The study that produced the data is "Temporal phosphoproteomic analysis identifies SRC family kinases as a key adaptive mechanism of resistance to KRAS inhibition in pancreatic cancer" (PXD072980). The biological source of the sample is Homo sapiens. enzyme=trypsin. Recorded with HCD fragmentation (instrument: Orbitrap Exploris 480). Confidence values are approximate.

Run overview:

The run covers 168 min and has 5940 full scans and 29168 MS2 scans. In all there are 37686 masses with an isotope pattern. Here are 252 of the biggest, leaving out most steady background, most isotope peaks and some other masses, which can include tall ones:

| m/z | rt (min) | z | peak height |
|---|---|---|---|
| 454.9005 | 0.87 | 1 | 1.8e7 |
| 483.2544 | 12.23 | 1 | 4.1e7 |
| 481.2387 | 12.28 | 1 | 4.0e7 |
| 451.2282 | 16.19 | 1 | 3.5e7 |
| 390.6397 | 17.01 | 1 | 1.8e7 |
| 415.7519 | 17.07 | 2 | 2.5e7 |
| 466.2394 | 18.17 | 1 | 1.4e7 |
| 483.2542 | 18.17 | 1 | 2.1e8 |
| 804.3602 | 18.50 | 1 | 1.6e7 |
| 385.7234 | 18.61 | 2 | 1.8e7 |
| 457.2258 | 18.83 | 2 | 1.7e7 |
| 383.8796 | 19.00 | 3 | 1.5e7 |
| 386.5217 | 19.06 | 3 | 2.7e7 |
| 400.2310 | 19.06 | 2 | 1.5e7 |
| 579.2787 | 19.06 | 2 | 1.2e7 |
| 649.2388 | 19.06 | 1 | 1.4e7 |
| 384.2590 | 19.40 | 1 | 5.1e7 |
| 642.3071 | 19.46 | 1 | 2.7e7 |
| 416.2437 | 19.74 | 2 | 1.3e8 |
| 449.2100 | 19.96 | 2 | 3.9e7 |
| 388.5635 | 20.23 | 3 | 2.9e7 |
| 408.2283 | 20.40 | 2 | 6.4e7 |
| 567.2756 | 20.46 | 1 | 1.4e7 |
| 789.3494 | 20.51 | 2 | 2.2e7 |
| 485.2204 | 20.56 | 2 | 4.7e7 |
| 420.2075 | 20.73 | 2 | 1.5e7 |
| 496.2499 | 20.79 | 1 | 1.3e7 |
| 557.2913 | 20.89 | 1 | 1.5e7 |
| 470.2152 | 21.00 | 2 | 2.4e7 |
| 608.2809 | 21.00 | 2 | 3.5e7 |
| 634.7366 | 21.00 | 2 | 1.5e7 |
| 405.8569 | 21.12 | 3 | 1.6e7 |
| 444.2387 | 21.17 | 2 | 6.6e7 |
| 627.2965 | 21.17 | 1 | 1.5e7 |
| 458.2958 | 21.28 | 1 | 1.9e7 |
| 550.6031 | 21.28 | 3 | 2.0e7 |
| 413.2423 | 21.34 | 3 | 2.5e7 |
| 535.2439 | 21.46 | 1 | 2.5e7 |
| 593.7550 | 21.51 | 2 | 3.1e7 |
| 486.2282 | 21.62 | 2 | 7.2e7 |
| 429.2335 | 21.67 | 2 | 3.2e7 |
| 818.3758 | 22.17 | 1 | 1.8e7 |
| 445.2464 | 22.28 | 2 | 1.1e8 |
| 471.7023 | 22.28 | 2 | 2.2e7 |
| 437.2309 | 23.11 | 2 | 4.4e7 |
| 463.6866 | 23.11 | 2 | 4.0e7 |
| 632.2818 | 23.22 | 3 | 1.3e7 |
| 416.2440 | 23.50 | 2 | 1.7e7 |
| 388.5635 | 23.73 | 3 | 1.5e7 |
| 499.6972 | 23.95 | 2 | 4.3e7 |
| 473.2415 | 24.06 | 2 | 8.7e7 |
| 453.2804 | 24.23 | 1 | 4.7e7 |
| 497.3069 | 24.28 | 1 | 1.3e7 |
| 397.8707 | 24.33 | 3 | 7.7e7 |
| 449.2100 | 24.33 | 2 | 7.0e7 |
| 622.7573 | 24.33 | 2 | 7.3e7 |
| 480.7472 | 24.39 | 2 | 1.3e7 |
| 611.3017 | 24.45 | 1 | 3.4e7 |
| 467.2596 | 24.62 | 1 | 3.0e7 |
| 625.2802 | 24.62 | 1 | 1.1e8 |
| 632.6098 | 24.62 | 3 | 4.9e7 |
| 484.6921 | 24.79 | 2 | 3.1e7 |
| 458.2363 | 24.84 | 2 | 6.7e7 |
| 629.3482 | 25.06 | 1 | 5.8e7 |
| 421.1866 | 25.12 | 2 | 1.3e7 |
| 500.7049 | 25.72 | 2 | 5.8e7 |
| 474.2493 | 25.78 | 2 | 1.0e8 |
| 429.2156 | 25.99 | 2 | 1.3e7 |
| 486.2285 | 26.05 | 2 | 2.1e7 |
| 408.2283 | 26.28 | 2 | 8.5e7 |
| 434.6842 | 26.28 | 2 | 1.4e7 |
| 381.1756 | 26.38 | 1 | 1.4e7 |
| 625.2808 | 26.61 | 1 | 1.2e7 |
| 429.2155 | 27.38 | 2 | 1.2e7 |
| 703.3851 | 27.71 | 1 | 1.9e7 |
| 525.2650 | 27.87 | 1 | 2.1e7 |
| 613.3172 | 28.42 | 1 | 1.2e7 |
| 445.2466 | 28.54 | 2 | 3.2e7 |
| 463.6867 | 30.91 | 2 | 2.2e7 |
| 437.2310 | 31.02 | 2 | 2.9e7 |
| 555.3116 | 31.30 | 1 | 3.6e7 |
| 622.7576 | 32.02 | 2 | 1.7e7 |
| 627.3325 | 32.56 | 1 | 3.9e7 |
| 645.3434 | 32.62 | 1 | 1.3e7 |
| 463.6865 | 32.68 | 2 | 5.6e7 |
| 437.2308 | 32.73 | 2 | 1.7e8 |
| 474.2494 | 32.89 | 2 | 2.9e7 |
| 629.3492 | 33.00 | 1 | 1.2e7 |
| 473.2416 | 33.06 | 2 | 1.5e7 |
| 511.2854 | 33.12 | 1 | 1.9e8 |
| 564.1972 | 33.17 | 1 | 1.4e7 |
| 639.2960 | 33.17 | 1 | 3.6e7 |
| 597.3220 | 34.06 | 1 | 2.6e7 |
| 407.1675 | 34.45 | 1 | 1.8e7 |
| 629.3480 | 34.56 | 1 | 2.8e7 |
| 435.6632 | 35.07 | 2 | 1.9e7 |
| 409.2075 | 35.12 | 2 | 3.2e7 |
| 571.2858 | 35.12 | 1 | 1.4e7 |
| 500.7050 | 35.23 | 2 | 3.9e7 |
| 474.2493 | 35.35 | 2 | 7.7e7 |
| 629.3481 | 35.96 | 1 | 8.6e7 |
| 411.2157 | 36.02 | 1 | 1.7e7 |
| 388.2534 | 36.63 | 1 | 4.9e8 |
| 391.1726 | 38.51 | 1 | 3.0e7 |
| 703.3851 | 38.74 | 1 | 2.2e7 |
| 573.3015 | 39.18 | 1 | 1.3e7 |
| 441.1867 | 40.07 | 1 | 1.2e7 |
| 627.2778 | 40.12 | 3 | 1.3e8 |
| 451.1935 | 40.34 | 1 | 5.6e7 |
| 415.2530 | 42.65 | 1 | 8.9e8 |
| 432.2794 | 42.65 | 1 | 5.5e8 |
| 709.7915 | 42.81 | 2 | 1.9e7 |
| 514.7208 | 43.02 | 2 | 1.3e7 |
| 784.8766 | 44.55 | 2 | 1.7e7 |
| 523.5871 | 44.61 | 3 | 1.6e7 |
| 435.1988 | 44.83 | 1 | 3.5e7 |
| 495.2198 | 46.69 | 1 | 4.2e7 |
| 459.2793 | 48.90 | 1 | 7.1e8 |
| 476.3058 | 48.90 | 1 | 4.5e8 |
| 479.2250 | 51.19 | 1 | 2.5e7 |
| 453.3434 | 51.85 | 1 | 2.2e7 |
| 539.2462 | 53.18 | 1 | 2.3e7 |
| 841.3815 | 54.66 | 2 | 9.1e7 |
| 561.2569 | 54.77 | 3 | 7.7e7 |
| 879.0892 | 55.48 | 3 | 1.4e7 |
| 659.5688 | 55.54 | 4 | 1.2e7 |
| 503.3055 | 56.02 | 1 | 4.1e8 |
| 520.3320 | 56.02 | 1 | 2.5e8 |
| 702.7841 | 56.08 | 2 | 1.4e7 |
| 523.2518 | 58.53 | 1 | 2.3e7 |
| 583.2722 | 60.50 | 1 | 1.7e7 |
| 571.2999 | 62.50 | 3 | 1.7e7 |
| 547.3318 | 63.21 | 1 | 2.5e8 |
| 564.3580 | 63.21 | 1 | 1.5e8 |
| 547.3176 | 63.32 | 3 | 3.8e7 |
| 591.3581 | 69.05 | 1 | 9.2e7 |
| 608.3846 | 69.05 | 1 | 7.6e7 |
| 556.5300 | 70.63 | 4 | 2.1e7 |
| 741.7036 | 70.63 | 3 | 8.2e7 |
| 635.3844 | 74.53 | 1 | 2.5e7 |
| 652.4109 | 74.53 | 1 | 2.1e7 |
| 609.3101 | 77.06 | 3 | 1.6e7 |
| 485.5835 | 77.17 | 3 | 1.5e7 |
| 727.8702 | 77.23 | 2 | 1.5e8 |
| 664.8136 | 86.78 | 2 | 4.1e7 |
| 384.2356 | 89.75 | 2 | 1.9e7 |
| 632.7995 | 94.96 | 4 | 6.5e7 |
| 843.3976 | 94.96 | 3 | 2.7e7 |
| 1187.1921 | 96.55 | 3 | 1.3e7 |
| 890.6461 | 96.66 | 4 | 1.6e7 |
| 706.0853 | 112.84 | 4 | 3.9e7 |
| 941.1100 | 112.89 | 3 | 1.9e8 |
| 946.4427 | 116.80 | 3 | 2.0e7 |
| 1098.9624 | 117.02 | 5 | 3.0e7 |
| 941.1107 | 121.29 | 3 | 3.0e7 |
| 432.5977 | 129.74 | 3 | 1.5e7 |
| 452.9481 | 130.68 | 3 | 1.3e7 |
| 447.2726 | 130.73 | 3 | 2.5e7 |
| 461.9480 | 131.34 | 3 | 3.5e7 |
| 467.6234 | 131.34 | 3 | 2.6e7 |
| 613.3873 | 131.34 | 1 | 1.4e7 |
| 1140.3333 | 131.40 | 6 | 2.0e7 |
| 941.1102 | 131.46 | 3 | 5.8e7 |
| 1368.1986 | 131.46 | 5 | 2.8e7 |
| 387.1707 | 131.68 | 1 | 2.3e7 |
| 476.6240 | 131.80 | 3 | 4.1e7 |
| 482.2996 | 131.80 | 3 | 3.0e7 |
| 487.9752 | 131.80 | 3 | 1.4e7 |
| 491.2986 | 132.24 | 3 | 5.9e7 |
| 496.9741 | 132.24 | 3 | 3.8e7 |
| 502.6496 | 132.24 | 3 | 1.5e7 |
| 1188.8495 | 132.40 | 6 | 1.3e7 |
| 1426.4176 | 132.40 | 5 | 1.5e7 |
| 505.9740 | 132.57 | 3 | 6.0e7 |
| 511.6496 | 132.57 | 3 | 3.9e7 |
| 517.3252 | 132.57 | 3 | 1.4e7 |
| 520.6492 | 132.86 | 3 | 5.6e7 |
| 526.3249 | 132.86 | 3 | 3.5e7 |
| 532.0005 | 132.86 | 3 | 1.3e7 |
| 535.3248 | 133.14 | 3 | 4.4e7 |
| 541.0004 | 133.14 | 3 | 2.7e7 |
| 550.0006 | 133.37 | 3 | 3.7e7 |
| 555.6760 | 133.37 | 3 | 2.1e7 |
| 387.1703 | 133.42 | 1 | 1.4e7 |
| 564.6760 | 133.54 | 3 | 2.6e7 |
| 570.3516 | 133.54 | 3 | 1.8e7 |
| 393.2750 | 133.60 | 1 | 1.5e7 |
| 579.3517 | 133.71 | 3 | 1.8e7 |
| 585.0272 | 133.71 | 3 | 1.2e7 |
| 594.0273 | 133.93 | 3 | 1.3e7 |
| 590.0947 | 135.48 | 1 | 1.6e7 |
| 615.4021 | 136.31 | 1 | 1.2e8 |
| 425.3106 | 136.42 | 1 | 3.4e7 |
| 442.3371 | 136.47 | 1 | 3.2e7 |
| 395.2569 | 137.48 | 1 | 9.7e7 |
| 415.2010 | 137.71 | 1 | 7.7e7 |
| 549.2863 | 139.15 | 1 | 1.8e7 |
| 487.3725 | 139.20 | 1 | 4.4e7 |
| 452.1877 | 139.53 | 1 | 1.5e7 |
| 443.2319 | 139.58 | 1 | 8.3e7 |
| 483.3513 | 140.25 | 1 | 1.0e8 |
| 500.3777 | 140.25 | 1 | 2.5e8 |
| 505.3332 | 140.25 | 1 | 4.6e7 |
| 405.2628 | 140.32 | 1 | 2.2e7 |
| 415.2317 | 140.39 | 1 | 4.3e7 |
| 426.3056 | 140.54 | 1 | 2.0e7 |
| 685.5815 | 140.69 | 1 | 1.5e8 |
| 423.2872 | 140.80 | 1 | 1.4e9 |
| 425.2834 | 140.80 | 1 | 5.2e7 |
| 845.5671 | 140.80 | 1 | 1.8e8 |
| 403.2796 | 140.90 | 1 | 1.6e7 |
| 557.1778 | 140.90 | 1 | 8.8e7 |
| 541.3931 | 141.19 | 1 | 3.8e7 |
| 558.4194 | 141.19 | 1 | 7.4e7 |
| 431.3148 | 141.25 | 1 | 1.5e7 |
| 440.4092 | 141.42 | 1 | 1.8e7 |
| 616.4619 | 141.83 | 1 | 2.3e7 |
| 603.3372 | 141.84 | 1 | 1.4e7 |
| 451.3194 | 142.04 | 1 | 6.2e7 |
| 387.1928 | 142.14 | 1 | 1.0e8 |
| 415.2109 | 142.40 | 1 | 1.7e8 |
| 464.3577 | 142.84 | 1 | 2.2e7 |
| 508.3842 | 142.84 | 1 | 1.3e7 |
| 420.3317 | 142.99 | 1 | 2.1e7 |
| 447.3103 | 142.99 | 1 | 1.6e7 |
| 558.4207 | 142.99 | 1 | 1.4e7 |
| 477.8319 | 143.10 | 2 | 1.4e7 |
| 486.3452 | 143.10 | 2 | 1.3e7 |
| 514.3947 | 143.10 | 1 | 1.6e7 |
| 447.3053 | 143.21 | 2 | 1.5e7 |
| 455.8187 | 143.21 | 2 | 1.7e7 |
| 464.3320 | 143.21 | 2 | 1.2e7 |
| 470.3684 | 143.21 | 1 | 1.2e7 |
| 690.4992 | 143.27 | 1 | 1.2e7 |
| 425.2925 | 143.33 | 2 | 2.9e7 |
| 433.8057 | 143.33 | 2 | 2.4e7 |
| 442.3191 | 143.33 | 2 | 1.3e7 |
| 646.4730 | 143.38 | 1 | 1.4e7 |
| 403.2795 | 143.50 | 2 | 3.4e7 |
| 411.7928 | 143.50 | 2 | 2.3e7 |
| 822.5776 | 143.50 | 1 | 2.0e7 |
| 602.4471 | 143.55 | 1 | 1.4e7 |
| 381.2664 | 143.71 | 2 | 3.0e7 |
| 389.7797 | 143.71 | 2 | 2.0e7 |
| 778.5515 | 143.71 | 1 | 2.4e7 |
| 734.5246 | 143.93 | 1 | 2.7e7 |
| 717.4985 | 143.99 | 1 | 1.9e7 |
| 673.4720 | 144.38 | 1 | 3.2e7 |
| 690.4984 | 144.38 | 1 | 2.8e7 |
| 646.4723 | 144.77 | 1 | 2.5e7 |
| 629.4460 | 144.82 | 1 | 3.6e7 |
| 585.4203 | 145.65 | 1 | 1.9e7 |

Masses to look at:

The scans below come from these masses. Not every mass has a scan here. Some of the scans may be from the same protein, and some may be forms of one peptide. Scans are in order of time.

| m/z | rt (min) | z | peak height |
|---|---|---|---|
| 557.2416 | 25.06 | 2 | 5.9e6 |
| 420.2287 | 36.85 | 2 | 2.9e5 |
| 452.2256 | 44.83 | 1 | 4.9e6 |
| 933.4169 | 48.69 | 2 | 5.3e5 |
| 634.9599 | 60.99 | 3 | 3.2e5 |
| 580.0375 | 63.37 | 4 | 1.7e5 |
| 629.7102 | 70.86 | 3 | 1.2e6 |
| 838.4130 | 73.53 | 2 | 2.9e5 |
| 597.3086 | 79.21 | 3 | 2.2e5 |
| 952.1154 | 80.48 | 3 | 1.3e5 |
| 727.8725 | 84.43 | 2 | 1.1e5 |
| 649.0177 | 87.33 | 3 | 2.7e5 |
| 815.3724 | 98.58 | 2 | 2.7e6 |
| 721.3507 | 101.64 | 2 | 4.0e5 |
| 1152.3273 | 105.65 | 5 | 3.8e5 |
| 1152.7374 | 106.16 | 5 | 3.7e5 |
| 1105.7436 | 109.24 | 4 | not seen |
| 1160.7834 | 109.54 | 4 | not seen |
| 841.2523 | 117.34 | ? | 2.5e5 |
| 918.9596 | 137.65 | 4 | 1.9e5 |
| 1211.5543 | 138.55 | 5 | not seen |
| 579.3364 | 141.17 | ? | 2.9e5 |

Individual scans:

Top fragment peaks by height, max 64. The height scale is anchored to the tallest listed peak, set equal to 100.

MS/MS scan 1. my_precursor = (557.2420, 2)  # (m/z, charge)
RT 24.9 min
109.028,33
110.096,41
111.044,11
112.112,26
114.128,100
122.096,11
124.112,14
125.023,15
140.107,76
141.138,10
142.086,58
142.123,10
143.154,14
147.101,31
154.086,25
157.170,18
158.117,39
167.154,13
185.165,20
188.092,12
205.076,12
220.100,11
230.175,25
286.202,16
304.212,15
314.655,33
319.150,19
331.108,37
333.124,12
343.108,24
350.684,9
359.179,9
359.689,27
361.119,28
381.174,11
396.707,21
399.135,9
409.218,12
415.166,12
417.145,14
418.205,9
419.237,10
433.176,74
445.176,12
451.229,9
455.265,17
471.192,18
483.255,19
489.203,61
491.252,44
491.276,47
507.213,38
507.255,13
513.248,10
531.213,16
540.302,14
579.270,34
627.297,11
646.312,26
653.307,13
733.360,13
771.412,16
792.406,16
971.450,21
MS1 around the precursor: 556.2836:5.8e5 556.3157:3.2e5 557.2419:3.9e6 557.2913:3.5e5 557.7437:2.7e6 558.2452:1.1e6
Putative IDs: no reliable match

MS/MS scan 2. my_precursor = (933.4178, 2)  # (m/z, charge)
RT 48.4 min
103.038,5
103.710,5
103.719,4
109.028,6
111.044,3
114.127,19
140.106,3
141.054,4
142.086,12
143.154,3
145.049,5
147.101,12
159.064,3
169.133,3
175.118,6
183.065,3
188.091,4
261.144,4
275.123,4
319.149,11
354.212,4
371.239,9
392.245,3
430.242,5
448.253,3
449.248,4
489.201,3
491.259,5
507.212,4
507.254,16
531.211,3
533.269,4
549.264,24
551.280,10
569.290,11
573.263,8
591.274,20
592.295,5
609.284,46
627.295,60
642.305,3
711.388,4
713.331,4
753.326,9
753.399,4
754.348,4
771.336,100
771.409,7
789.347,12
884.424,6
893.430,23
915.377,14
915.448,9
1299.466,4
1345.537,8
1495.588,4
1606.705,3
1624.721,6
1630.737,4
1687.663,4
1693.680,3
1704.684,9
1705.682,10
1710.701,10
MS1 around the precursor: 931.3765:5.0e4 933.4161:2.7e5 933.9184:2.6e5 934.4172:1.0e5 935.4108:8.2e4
Putative IDs:
* [+304.2071]-SEGTY[+79.9663]C[+57.0215]C[+57.0215]GPVPVR (90%)
Peak assignments: 175.118 is y1, 354.212 is y3-NH3, 371.239 is y3, 392.245 is b1, 884.424 is precursor-H3PO4++, 1299.466 is b8, 1345.537 is y11, 1495.588 is b10

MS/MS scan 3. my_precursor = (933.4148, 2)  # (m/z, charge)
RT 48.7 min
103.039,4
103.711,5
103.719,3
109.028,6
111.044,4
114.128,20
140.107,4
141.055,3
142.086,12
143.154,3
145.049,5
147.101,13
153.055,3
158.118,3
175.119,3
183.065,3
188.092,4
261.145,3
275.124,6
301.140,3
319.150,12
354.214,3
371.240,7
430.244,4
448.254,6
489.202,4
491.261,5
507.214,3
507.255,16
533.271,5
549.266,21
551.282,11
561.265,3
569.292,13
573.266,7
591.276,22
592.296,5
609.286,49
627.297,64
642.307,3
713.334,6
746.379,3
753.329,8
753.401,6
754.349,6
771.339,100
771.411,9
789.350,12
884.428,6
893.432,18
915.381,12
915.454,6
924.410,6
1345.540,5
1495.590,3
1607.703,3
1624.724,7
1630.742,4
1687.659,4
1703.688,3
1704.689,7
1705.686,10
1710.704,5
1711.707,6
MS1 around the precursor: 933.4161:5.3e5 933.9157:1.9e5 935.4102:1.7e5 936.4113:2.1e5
Same precursor as scan 2 and at about the same time. Shared peaks include that scan's b10, y1, y3 and y11.
Putative IDs:
* [+304.2071]-SEGTY[+79.9663]C[+57.0215]C[+57.0215]GPVPVR (90%)
Peak assignments: 175.119 is y1, 354.214 is y3-NH3, 371.240 is y3, 884.428 is precursor-H3PO4++, 924.410 is precursor-H2O++, 1345.540 is y11, 1495.590 is b10

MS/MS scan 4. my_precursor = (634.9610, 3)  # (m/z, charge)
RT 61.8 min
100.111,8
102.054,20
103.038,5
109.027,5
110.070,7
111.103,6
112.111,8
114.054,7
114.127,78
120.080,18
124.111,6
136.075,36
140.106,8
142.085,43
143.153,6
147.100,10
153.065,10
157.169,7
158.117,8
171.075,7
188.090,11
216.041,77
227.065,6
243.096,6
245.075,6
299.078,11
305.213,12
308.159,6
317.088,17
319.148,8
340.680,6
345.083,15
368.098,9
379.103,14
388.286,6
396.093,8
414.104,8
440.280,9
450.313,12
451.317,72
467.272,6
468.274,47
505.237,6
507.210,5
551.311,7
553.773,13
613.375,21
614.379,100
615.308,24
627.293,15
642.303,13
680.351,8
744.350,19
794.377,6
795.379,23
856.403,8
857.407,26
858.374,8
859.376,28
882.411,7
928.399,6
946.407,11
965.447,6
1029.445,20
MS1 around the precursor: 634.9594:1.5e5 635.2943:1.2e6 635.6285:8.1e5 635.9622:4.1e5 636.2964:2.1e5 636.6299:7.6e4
Putative IDs:
* [+42.0106]-AEFTSY[+79.9663]K[+304.2071]ETASSR (70%)
Peak assignments: 102.054 is imm E, 114.054 is b1, 120.080 is imm F, 136.075 is imm Y, 216.041 is imm Y(ph), 243.096 is b2, 305.213 is intact tag, 627.293 is b7++

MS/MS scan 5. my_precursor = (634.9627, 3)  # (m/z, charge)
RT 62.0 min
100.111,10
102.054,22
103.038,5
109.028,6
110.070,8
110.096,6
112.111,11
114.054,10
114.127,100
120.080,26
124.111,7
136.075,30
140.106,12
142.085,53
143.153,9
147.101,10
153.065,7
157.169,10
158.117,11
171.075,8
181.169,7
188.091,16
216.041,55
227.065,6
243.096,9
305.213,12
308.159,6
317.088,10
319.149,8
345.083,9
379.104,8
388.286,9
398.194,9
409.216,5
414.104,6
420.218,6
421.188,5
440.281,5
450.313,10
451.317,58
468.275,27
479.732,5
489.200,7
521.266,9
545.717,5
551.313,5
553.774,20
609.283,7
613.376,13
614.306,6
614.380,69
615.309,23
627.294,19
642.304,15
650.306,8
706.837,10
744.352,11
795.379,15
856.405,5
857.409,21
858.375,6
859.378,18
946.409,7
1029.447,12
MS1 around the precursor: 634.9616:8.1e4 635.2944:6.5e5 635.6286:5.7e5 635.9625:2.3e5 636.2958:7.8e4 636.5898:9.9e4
Putative IDs:
* [+42.0106]-AEFTSY[+79.9663]K[+304.2071]ETASSR (90%)
Peak assignments: 102.054 is imm E, 114.054 is b1, 120.080 is imm F, 136.075 is imm Y, 216.041 is imm Y(ph), 243.096 is b2, 305.213 is intact tag, 420.218 is y4, 521.266 is y5, 627.294 is b7++, 650.306 is y6, 706.837 is y9++

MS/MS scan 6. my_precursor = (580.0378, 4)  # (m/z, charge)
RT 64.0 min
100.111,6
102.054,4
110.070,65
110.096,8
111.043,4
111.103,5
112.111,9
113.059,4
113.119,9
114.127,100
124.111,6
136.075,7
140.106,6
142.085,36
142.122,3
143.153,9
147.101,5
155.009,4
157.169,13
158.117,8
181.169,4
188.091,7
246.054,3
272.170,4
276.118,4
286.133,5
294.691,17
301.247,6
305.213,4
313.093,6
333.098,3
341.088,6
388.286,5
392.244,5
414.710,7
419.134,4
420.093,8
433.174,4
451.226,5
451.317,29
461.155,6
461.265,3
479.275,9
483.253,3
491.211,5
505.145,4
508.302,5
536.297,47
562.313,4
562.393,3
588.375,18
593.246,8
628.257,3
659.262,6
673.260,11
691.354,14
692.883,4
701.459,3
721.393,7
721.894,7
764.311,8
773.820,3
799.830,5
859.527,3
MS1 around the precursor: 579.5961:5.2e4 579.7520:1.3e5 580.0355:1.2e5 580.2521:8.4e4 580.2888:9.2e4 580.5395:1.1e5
Putative IDs:
* [+304.2071]-AGEEHY[+79.9663]NC[+57.0215]ISALHK[+304.2071] (99%)
Peak assignments: 102.054 is imm E, 110.070 is imm H, 136.075 is imm Y, 294.691 is y2++, 305.213 is intact tag, 414.710 is b5++, 451.317 is y1, 562.313 is b3, 588.375 is y2, 593.246 is b7++, 673.260 is b8++, 691.354 is b4, 701.459 is y3, 764.311 is b10-H2O++, 799.830 is b11-H2O++, 859.527 is y5

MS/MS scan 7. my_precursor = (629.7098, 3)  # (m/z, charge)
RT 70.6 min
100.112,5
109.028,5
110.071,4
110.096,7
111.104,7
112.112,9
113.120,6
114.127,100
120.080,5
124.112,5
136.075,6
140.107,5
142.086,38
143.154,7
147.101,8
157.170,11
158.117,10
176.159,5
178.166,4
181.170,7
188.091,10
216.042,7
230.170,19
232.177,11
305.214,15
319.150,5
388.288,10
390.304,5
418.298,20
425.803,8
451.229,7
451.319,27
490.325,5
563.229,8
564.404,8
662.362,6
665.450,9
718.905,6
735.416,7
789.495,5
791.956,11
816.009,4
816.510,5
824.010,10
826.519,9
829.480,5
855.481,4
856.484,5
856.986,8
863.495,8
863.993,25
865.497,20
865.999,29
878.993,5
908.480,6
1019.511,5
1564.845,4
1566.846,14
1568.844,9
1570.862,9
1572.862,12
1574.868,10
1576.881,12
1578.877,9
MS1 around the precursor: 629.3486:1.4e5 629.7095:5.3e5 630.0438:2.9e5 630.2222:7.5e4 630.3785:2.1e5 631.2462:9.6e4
Putative IDs:
* [+304.2071]-LK[+304.2071]EY[+79.9663]TIK[+304.2071] (99%)
Peak assignments: 136.075 is imm Y, 216.042 is imm Y(ph), 305.214 is intact tag, 390.304 is a1, 418.298 is b1, 425.803 is b2++, 451.319 is y1, 490.325 is b3++, 564.404 is y2, 662.362 is b5++, 665.450 is y3, 718.905 is b6++, 735.416 is y6++, 908.480 is y4, 1019.511 is y5-H2O

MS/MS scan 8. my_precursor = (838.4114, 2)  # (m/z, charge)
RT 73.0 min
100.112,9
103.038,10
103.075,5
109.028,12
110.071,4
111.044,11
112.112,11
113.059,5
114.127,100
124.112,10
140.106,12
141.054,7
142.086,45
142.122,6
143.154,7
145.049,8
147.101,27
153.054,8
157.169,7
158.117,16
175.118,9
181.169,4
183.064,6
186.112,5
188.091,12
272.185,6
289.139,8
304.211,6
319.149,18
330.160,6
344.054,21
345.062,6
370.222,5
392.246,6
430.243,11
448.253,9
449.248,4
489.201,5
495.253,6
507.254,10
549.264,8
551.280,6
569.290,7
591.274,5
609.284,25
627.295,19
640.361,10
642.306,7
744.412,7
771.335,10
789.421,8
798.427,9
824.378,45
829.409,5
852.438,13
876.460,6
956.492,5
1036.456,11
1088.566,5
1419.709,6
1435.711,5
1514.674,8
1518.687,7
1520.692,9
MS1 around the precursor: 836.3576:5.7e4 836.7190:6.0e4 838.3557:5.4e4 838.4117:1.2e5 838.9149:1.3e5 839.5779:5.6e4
Putative IDs:
* [+304.2071]-SFTPDHVVY[+79.9663]AR (99%)
Peak assignments: 110.071 is imm H, 175.118 is y1, 392.246 is b1, 495.253 is b6++, 640.361 is b3, 789.421 is precursor-H3PO4++, 824.378 is y6, 829.409 is precursor-H2O++, 852.438 is b5, 1036.456 is y8, 1088.566 is b7

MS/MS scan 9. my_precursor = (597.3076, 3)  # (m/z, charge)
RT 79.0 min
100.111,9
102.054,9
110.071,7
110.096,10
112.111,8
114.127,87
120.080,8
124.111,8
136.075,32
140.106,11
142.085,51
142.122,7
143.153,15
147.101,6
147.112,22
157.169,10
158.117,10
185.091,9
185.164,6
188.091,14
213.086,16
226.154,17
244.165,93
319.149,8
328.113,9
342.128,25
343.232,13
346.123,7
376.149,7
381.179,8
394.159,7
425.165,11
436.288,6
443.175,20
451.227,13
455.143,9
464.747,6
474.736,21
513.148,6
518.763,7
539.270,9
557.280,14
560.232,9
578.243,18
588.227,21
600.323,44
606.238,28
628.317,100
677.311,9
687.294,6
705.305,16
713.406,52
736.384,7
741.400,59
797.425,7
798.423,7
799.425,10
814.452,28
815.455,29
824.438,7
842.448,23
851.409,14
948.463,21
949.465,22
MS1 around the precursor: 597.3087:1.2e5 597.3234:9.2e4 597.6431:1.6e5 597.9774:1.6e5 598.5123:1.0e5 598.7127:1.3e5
Putative IDs:
* [+304.2071]-S[+79.9663]RLTHLS[+79.9663]LSRR (25%)
* [+304.2071]-S[+79.9663]RLTHLSLS[+79.9663]RR (25%)
* [+304.2071]-S[+79.9663]RLT[+79.9663]HLSLSRR (5%)
Peak assignments for the leading candidate: 110.071 is imm H, 600.323 is a2, 628.317 is b2, 713.406 is a3, 741.400 is b3, 814.452 is a4, 815.455 is a4 isotope, 824.438 is b4-H2O, 842.448 is b4

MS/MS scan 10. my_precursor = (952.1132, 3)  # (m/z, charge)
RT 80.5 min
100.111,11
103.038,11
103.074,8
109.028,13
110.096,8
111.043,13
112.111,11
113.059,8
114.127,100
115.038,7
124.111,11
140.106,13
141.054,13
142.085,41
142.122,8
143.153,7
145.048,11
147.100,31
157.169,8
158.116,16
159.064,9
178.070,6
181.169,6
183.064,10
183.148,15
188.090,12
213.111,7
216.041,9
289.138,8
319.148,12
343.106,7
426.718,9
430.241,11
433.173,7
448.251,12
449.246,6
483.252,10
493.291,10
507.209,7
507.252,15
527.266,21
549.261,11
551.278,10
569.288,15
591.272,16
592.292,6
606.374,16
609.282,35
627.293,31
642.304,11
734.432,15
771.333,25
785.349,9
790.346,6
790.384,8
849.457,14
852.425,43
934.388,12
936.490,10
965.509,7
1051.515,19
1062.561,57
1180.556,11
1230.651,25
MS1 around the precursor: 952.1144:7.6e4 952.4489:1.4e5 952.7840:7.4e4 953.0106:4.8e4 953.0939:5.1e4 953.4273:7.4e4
Putative IDs:
* [+304.2071]-STLQDSDEY[+79.9663]SNPAPLPLDQHSR (95%)
Peak assignments: 216.041 is imm Y(ph), 426.718 is y7++, 493.291 is b2, 527.266 is y4, 606.374 is b3, 734.432 is b4, 849.457 is b5, 852.425 is y7, 936.490 is b6, 965.509 is y8, 1051.515 is b7, 1062.561 is y9, 1180.556 is b8, 1230.651 is y11

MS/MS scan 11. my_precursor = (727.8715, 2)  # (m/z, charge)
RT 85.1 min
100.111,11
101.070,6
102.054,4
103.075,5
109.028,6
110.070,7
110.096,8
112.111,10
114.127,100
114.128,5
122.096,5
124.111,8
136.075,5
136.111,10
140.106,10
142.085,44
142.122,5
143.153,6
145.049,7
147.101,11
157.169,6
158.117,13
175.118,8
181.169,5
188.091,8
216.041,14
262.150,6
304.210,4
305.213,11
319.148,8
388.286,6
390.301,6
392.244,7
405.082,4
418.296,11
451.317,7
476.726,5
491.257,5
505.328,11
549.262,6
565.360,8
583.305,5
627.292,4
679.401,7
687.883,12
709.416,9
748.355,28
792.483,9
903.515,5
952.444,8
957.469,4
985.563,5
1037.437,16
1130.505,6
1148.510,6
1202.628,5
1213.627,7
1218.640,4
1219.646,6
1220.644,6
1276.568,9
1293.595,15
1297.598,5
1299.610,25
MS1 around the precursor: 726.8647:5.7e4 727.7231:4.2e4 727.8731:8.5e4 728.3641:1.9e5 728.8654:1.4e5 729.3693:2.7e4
Putative IDs:
* [+304.2071]-IYQY[+79.9663]IQSR (85%)
* [+304.2071]-IY[+79.9663]QYIQSR (5%)
Peak assignments for the leading candidate: 101.070 is imm Q, 136.075 is imm Y, 175.118 is y1, 216.041 is imm Y(ph), 262.150 is y2, 305.213 is intact tag, 390.301 is a1, 418.296 is b1, 709.416 is b3, 952.444 is b4, 1037.437 is y7

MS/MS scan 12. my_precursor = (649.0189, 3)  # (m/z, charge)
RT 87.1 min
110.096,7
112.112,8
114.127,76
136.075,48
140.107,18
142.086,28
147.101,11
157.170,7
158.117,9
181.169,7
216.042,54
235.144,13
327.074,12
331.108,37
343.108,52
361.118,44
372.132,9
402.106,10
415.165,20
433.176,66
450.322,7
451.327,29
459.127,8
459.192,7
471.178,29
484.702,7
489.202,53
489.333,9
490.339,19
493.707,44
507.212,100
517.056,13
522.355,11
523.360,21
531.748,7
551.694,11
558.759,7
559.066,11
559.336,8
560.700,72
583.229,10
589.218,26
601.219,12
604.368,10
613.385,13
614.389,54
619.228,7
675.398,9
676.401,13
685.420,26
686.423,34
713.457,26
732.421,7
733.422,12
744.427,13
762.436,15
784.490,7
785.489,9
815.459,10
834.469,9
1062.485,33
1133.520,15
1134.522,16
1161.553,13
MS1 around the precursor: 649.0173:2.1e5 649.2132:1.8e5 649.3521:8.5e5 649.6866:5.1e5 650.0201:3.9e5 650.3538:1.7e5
Putative IDs:
* [+304.2071]-IGEGTY[+79.9663]GVVYK[+304.2071]A (65%)
Peak assignments: 136.075 is imm Y, 216.042 is imm Y(ph), 522.355 is y2, 604.368 is b3, 685.420 is y3, 744.427 is b5-H2O, 762.436 is b5, 784.490 is y4, 1062.485 is b7, 1161.553 is b8

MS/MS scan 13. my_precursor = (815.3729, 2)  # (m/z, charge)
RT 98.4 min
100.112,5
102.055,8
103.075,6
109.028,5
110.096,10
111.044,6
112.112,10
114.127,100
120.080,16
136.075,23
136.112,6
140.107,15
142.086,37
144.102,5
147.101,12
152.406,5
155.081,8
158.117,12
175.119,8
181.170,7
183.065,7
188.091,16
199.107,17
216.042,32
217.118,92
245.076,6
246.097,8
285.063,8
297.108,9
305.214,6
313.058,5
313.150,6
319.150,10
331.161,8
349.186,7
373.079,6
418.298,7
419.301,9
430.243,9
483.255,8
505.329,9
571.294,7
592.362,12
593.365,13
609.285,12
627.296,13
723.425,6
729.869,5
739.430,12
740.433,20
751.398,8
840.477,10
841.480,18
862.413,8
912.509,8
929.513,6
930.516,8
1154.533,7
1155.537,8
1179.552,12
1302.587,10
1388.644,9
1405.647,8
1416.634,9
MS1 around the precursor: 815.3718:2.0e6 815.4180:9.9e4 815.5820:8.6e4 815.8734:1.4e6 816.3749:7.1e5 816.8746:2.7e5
Putative IDs:
* [+304.2071]-LSSFTSY[+79.9663]ENPT (55%)
* [+304.2071]-LSSFTS[+79.9663]YENPT (40%)
Peak assignments for the leading candidate: 102.055 is y1-H2O, 120.080 is imm F, 136.075 is imm Y, 199.107 is y2-H2O, 216.042 is imm Y(ph), 217.118 is y2, 305.214 is intact tag, 313.150 is y3-H2O, 331.161 is y3, 418.298 is b1, 505.329 is b2, 592.362 is b3, 739.430 is b4, 840.477 is b5

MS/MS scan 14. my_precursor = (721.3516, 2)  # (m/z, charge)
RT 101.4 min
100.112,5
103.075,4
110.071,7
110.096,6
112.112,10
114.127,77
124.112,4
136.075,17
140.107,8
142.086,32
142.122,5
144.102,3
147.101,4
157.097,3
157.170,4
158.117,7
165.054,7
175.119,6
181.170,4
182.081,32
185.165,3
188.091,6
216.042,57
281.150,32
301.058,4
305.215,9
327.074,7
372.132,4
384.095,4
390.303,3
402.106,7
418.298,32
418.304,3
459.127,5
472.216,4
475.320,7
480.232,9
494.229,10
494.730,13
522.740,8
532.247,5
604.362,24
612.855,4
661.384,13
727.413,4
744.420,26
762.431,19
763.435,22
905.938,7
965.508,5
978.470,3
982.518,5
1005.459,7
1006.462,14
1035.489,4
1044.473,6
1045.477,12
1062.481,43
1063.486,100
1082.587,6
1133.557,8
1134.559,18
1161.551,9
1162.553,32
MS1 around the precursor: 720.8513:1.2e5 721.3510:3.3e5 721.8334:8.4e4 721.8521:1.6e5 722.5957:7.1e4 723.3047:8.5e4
Putative IDs:
* [+304.2071]-IGEGTY[+79.9663]GVVY (99%)
Peak assignments: 136.075 is imm Y, 182.081 is y1, 216.042 is imm Y(ph), 281.150 is y2, 305.215 is intact tag, 384.095 is internal GTY[+79.9663]-H2O, 390.303 is a1, 402.106 is internal GTY[+79.9663], 418.298 is b1, 459.127 is internal GTY[+79.9663]G, 475.320 is b2, 604.362 is b3, 661.384 is b4, 744.420 is b5-H2O, 762.431 is b5, 1005.459 is b6, 1044.473 is b7-H2O, 1062.481 is b7, 1133.557 is a8, 1161.551 is b8

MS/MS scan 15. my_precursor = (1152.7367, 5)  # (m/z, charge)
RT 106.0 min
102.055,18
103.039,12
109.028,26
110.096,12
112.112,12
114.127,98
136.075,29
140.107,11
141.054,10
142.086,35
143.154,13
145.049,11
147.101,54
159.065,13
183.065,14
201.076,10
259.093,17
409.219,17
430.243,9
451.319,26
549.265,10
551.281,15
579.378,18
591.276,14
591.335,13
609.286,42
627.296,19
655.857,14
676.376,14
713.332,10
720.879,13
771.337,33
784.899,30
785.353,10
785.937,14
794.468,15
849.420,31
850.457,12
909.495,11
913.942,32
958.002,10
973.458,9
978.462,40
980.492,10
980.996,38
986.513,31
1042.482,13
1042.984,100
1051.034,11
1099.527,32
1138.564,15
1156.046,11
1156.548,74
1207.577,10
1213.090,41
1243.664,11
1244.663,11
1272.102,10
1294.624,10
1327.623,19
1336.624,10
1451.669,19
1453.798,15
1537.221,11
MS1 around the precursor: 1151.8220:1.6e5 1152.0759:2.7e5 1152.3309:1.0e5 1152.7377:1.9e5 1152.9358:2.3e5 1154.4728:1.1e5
Putative IDs:
* [+304.2071]-GEK[+304.2071]EEEEEEEEEINIYAVTEEES[+79.9663]DEEGSQEK[+304.2071]GGDDSQQK[+304.2071] as its M+2 isotope (65%)
* [+304.2071]-GEK[+304.2071]EEEEEEEEEINIY[+79.9663]AVTEEESDEEGSQEK[+304.2071]GGDDSQQK[+304.2071] as its M+2 isotope (30%)
Peak assignments for the leading candidate: 102.055 is imm E, 136.075 is imm Y, 259.093 is internal EE, 451.319 is y1, 579.378 is y2, 591.335 is b5++, 655.857 is b6++, 784.899 is b8++, 785.937 is y9++, 794.468 is y4, 849.420 is b9++, 850.457 is y10++, 909.495 is y5, 913.942 is b10++, 958.002 is y12++, 978.462 is b11++, 986.513 is y13++, 1042.984 is b12++, 1051.034 is y14++, 1099.527 is b13++, 1138.564 is y8, 1156.548 is b14++, 1207.577 is y17-H3PO4++, 1213.090 is b15++, 1272.102 is y18-H3PO4++, 1294.624 is b16++, 1336.624 is y19-H3PO4++, 1451.669 is y21-H3PO4++

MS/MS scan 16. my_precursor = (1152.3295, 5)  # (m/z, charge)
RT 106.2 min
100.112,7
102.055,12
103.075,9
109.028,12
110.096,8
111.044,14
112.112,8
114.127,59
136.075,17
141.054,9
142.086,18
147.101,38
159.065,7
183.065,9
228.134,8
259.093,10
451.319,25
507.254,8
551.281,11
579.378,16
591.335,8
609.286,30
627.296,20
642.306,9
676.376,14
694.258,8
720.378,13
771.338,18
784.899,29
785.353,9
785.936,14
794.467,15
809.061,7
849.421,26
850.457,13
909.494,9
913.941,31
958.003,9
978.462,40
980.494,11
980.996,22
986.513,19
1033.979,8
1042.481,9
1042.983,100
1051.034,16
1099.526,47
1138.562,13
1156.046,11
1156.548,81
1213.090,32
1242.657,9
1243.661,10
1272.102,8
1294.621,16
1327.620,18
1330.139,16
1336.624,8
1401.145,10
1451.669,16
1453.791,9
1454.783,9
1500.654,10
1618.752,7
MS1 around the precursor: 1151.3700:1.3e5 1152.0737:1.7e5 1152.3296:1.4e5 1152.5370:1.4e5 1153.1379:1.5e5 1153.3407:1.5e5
Putative IDs:
* [+304.2071]-GEK[+304.2071]EEEEEEEEEINIYAVTEEES[+79.9663]DEEGSQEK[+304.2071]GGDDSQQK[+304.2071] (85%)
Peak assignments: 102.055 is imm E, 136.075 is imm Y, 228.134 is internal IN, 259.093 is internal EE, 451.319 is y1, 579.378 is y2, 591.335 is b5++, 720.378 is b7++, 784.899 is b8++, 785.936 is y9++, 794.467 is y4, 849.421 is b9++, 850.457 is y10++, 909.494 is y5, 913.941 is b10++, 958.003 is y12++, 978.462 is b11++, 986.513 is y13++, 1033.979 is b12-H2O++, 1042.983 is b12++, 1051.034 is y14++, 1099.526 is b13++, 1138.562 is y8, 1156.548 is b14++, 1213.090 is b15++, 1272.102 is y18-H3PO4++, 1294.621 is b16++, 1330.139 is b17++, 1336.624 is y19-H3PO4++, 1401.145 is y20-H3PO4++, 1451.669 is y21-H3PO4++, 1500.654 is y21++

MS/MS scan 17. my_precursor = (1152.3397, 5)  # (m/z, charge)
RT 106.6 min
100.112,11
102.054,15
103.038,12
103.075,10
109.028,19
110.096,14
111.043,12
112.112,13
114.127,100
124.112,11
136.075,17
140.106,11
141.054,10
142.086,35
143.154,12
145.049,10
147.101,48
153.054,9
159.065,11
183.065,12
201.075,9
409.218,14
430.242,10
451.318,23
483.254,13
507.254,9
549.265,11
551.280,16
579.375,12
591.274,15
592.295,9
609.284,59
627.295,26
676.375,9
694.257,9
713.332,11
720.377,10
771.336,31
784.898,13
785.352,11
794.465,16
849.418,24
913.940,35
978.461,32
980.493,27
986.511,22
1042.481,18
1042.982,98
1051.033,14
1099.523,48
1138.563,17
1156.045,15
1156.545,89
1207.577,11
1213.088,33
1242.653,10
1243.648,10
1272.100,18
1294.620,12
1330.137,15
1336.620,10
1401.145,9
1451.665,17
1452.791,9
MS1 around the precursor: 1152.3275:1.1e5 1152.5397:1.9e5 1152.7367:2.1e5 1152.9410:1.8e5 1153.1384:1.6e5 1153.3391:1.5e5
Same precursor as scan 16 and at about the same time. Shared peaks include that scan's b16++, b17++, y1, y2, y4, y8, y13++ and y14++.
Putative IDs:
* [+304.2071]-GEK[+304.2071]EEEEEEEEEINIYAVTEEES[+79.9663]DEEGSQEK[+304.2071]GGDDSQQK[+304.2071] (95%)
Peak assignments: 102.054 is imm E, 136.075 is imm Y, 451.318 is y1, 579.375 is y2, 720.377 is b7++, 784.898 is b8++, 794.465 is y4, 849.418 is b9++, 913.940 is b10++, 978.461 is b11++, 986.511 is y13++, 1042.982 is b12++, 1051.033 is y14++, 1099.523 is b13++, 1138.563 is y8, 1156.545 is b14++, 1207.577 is y17-H3PO4++, 1213.088 is b15++, 1272.100 is y18-H3PO4++, 1294.620 is b16++, 1330.137 is b17++, 1336.620 is y19-H3PO4++, 1401.145 is y20-H3PO4++, 1451.665 is y21-H3PO4++

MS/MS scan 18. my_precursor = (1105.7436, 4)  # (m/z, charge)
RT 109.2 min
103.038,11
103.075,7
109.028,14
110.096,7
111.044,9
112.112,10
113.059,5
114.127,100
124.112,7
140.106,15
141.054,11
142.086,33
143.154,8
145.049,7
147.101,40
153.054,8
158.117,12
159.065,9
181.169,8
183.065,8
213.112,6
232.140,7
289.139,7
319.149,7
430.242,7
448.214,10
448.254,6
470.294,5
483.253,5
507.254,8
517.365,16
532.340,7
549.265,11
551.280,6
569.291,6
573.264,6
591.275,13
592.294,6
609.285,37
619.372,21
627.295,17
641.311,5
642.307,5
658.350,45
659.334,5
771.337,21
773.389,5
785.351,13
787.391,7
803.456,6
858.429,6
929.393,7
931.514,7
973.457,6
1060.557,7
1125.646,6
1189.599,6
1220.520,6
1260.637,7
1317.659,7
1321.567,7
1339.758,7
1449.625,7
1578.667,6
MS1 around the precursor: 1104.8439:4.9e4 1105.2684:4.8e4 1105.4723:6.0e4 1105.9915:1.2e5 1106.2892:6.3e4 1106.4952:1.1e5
Putative IDs:
* [+304.2071]-NLSPSQEEAGLEDGVS[+79.9663]GEISDTELEQTDSC[+57.0215]AEPLSEGR (30%)
* [+304.2071]-NLSPSQEEAGLEDGVSGEISDT[+79.9663]ELEQTDSC[+57.0215]AEPLSEGR (30%)
* [+304.2071]-NLSPSQEEAGLEDGVSGEIS[+79.9663]DTELEQTDSC[+57.0215]AEPLSEGR (30%)
Peak assignments for the leading candidate: 232.140 is y2, 448.214 is y4, 532.340 is b2, 619.372 is b3, 658.350 is y6, 787.391 is y7, 803.456 is b5, 858.429 is y8, 931.514 is b6, 1060.557 is b7, 1189.599 is b8, 1220.520 is y11, 1260.637 is b9, 1317.659 is b10, 1321.567 is y12, 1449.625 is y13, 1578.667 is y14

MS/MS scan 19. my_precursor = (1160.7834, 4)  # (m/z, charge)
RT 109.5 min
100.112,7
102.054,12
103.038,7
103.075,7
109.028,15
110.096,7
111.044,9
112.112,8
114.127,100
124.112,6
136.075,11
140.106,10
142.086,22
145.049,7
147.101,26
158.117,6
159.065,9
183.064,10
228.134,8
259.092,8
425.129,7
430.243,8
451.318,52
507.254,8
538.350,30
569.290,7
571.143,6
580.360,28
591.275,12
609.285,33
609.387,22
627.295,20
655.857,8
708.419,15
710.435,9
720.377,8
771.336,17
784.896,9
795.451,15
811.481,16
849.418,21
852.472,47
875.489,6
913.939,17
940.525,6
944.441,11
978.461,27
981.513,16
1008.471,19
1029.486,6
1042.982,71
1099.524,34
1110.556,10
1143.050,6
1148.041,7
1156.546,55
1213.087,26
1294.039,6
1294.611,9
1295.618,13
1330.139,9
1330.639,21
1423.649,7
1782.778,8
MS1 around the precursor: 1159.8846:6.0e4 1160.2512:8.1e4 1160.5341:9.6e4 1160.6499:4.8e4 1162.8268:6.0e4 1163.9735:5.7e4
Putative IDs:
* [+304.2071]-GEK[+304.2071]EEEEEEEEEINIYAVTEEES[+79.9663]DEEGSQEK[+304.2071] as its M+2 isotope (45%)
* [+304.2071]-GEK[+304.2071]EEEEEEEEEINIY[+79.9663]AVTEEESDEEGSQEK[+304.2071] as its M+2 isotope (30%)
* [+304.2071]-GEK[+304.2071]EEEEEEEEEINIYAVT[+79.9663]EEESDEEGSQEK[+304.2071] as its M+2 isotope (25%)
Peak assignments for the leading candidate: 102.054 is imm E, 136.075 is imm Y, 228.134 is internal IN, 259.092 is internal EE, 451.318 is y1, 580.360 is y2, 655.857 is b6++, 708.419 is y3, 720.377 is b7++, 784.896 is b8++, 795.451 is y4, 849.418 is b9++, 852.472 is y5, 913.939 is b10++, 978.461 is b11++, 981.513 is y6, 1042.982 is b12++, 1099.524 is b13++, 1110.556 is y7, 1148.041 is b14-NH3++, 1156.546 is b14++, 1213.087 is b15++, 1294.611 is b16++, 1330.139 is b17++, 1330.639 is b17++ isotope, 1423.649 is y10-H3PO4, 1782.778 is y13-H3PO4

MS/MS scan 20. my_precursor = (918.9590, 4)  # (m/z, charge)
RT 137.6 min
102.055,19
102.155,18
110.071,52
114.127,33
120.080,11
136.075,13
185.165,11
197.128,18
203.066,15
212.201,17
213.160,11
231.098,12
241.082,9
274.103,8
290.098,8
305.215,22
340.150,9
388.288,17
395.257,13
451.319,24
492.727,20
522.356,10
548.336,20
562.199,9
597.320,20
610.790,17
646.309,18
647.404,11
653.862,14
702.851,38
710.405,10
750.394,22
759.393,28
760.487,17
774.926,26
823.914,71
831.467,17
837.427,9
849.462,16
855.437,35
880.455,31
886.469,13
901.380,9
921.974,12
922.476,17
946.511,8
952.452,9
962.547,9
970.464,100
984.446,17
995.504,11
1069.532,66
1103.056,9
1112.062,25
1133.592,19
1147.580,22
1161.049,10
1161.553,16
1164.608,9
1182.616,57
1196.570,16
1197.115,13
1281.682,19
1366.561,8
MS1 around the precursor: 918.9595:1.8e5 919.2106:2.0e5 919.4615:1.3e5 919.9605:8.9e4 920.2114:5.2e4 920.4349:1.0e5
Putative IDs:
* [+304.2071]-RGSS[+79.9663]PDVHALLEITEESDAVLVDK[+304.2071]SDSD (85%)
* [+304.2071]-RGS[+79.9663]SPDVHALLEITEESDAVLVDK[+304.2071]SDSD (15%)
Peak assignments for the leading candidate: 102.055 is imm E, 110.071 is imm H, 185.165 is internal VL-CO, 203.066 is y2-H2O, 213.160 is internal VL, 231.098 is internal TE, 274.103 is internal SDA, 290.098 is internal SDS, 305.215 is intact tag, 492.727 is b6++, 548.336 is internal DK[+304.2071], 597.320 is b9-H3PO4++, 610.790 is b8++, 646.309 is b9++, 647.404 is internal VDK[+304.2071], 653.862 is b10-H3PO4++, 702.851 is b10++, 710.405 is b11-H3PO4++, 750.394 is b11-H2O++, 759.393 is b11++, 760.487 is internal LVDK[+304.2071], 774.926 is b12-H3PO4++, 823.914 is b12++, 831.467 is b13-H3PO4++, 837.427 is y5-H2O, 855.437 is y5, 880.455 is b13++, 886.469 is b6-H3PO4, 921.974 is b14-H2O++, 922.476 is b14-H2O++ isotope, 946.511 is b15-H3PO4++, 952.452 is y6-H2O, 970.464 is y6, 984.446 is b6, 995.504 is b15++, 1069.532 is y7, 1112.062 is b18-H3PO4++, 1147.580 is b19-H3PO4++, 1161.049 is b18++, 1161.553 is b18++ isotope, 1164.608 is y8-H2O, 1182.616 is y8, 1196.570 is b19++, 1197.115 is b20-H3PO4++, 1281.682 is y9

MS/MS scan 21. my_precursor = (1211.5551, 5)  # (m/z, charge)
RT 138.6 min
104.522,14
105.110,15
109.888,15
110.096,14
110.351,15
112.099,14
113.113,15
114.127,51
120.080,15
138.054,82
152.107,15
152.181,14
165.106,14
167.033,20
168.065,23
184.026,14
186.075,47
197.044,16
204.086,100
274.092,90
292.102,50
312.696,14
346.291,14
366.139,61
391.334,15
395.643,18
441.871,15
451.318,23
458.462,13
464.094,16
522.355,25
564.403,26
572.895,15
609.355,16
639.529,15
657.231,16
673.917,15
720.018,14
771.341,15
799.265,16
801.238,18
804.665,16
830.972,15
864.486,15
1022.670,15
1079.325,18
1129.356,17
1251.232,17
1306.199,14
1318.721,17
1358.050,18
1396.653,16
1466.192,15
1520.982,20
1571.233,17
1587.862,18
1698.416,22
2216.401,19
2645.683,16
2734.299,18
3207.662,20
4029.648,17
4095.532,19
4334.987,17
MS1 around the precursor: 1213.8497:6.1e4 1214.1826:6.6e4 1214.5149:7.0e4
Putative IDs: none found

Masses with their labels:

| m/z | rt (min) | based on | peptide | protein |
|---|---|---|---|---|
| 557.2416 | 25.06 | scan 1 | unlabelled | - |
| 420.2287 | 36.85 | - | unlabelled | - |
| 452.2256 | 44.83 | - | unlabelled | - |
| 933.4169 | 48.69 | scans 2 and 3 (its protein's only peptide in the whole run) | [+304.2071]-SEGTY[+79.9663]C[+57.0215]C[+57.0215]GPVPVR | TGM2 (rests on one peptide) |
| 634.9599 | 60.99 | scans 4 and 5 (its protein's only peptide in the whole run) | [+42.0106]-AEFTSY[+79.9663]K[+304.2071]ETASSR | LUZP1 (rests on one peptide) |
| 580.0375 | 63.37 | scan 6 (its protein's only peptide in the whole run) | [+304.2071]-AGEEHY[+79.9663]NC[+57.0215]ISALHK[+304.2071] | WRNIP1 (rests on one peptide) |
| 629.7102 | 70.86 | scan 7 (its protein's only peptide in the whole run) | [+304.2071]-LK[+304.2071]EY[+79.9663]TIK[+304.2071] | DAPK3 (rests on one peptide) |
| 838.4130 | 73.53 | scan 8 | [+304.2071]-SFTPDHVVY[+79.9663]AR | CAVIN1 |
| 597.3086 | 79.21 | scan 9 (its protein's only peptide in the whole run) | [+304.2071]-S[+79.9663]RLTHLS[+79.9663]LSRR (only a guess) | CDC25B, if the peptide is right (rests on one peptide) |
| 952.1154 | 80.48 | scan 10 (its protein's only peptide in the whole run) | [+304.2071]-STLQDSDEY[+79.9663]SNPAPLPLDQHSR | LPXN (rests on one peptide) |
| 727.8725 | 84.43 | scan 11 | [+304.2071]-IYQY[+79.9663]IQSR (site uncertain) | DYRK1A (or a close relative) |
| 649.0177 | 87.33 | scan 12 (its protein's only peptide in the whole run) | [+304.2071]-IGEGTY[+79.9663]GVVYK[+304.2071]A (uncertain) | CDK2 (or a close relative), if the peptide is right (rests on one peptide) |
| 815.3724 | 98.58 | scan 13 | [+304.2071]-LSSFTSY[+79.9663]ENPT (site uncertain) | PTK6 |
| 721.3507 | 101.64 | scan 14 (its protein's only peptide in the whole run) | [+304.2071]-IGEGTY[+79.9663]GVVY | CDK2 (or a close relative) (rests on one peptide) |
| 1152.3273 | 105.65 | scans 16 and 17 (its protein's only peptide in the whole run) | [+304.2071]-GEK[+304.2071]EEEEEEEEEINIYAVTEEES[+79.9663]DEEGSQEK[+304.2071]GGDDSQQK[+304.2071] | ISY1 (rests on one peptide) |
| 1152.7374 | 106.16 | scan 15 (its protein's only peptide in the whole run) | [+304.2071]-GEK[+304.2071]EEEEEEEEEINIYAVTEEES[+79.9663]DEEGSQEK[+304.2071]GGDDSQQK[+304.2071] as its M+2 isotope (site uncertain) | ISY1 (rests on one peptide) |
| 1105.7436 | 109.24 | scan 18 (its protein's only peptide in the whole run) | [+304.2071]-NLSPSQEEAGLEDGVS[+79.9663]GEISDTELEQTDSC[+57.0215]AEPLSEGR (site uncertain) | PARN (rests on one peptide) |
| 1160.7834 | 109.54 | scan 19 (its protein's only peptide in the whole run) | [+304.2071]-GEK[+304.2071]EEEEEEEEEINIYAVTEEES[+79.9663]DEEGSQEK[+304.2071] as its M+2 isotope (site uncertain) | ISY1 (rests on one peptide) |
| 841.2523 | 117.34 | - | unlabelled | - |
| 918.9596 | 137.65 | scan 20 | [+304.2071]-RGSS[+79.9663]PDVHALLEITEESDAVLVDK[+304.2071]SDSD (site uncertain) | CAVIN1 |
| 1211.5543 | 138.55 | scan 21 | unlabelled | - |
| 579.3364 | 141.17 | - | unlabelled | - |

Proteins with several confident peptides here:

- Scans 8 and 20: 2 peptides of Caveolae-associated protein 1 (CAVIN1, Q6NZI2). These scans cover residues 300-310 and 363-390 of its 390 residues.
- Scans 15, 16, 17 and 19: 2 peptides of Pre-mRNA-splicing factor ISY1 homolog (ISY1, Q9ULR0). These scans cover residues 200-238 of its 285 residues.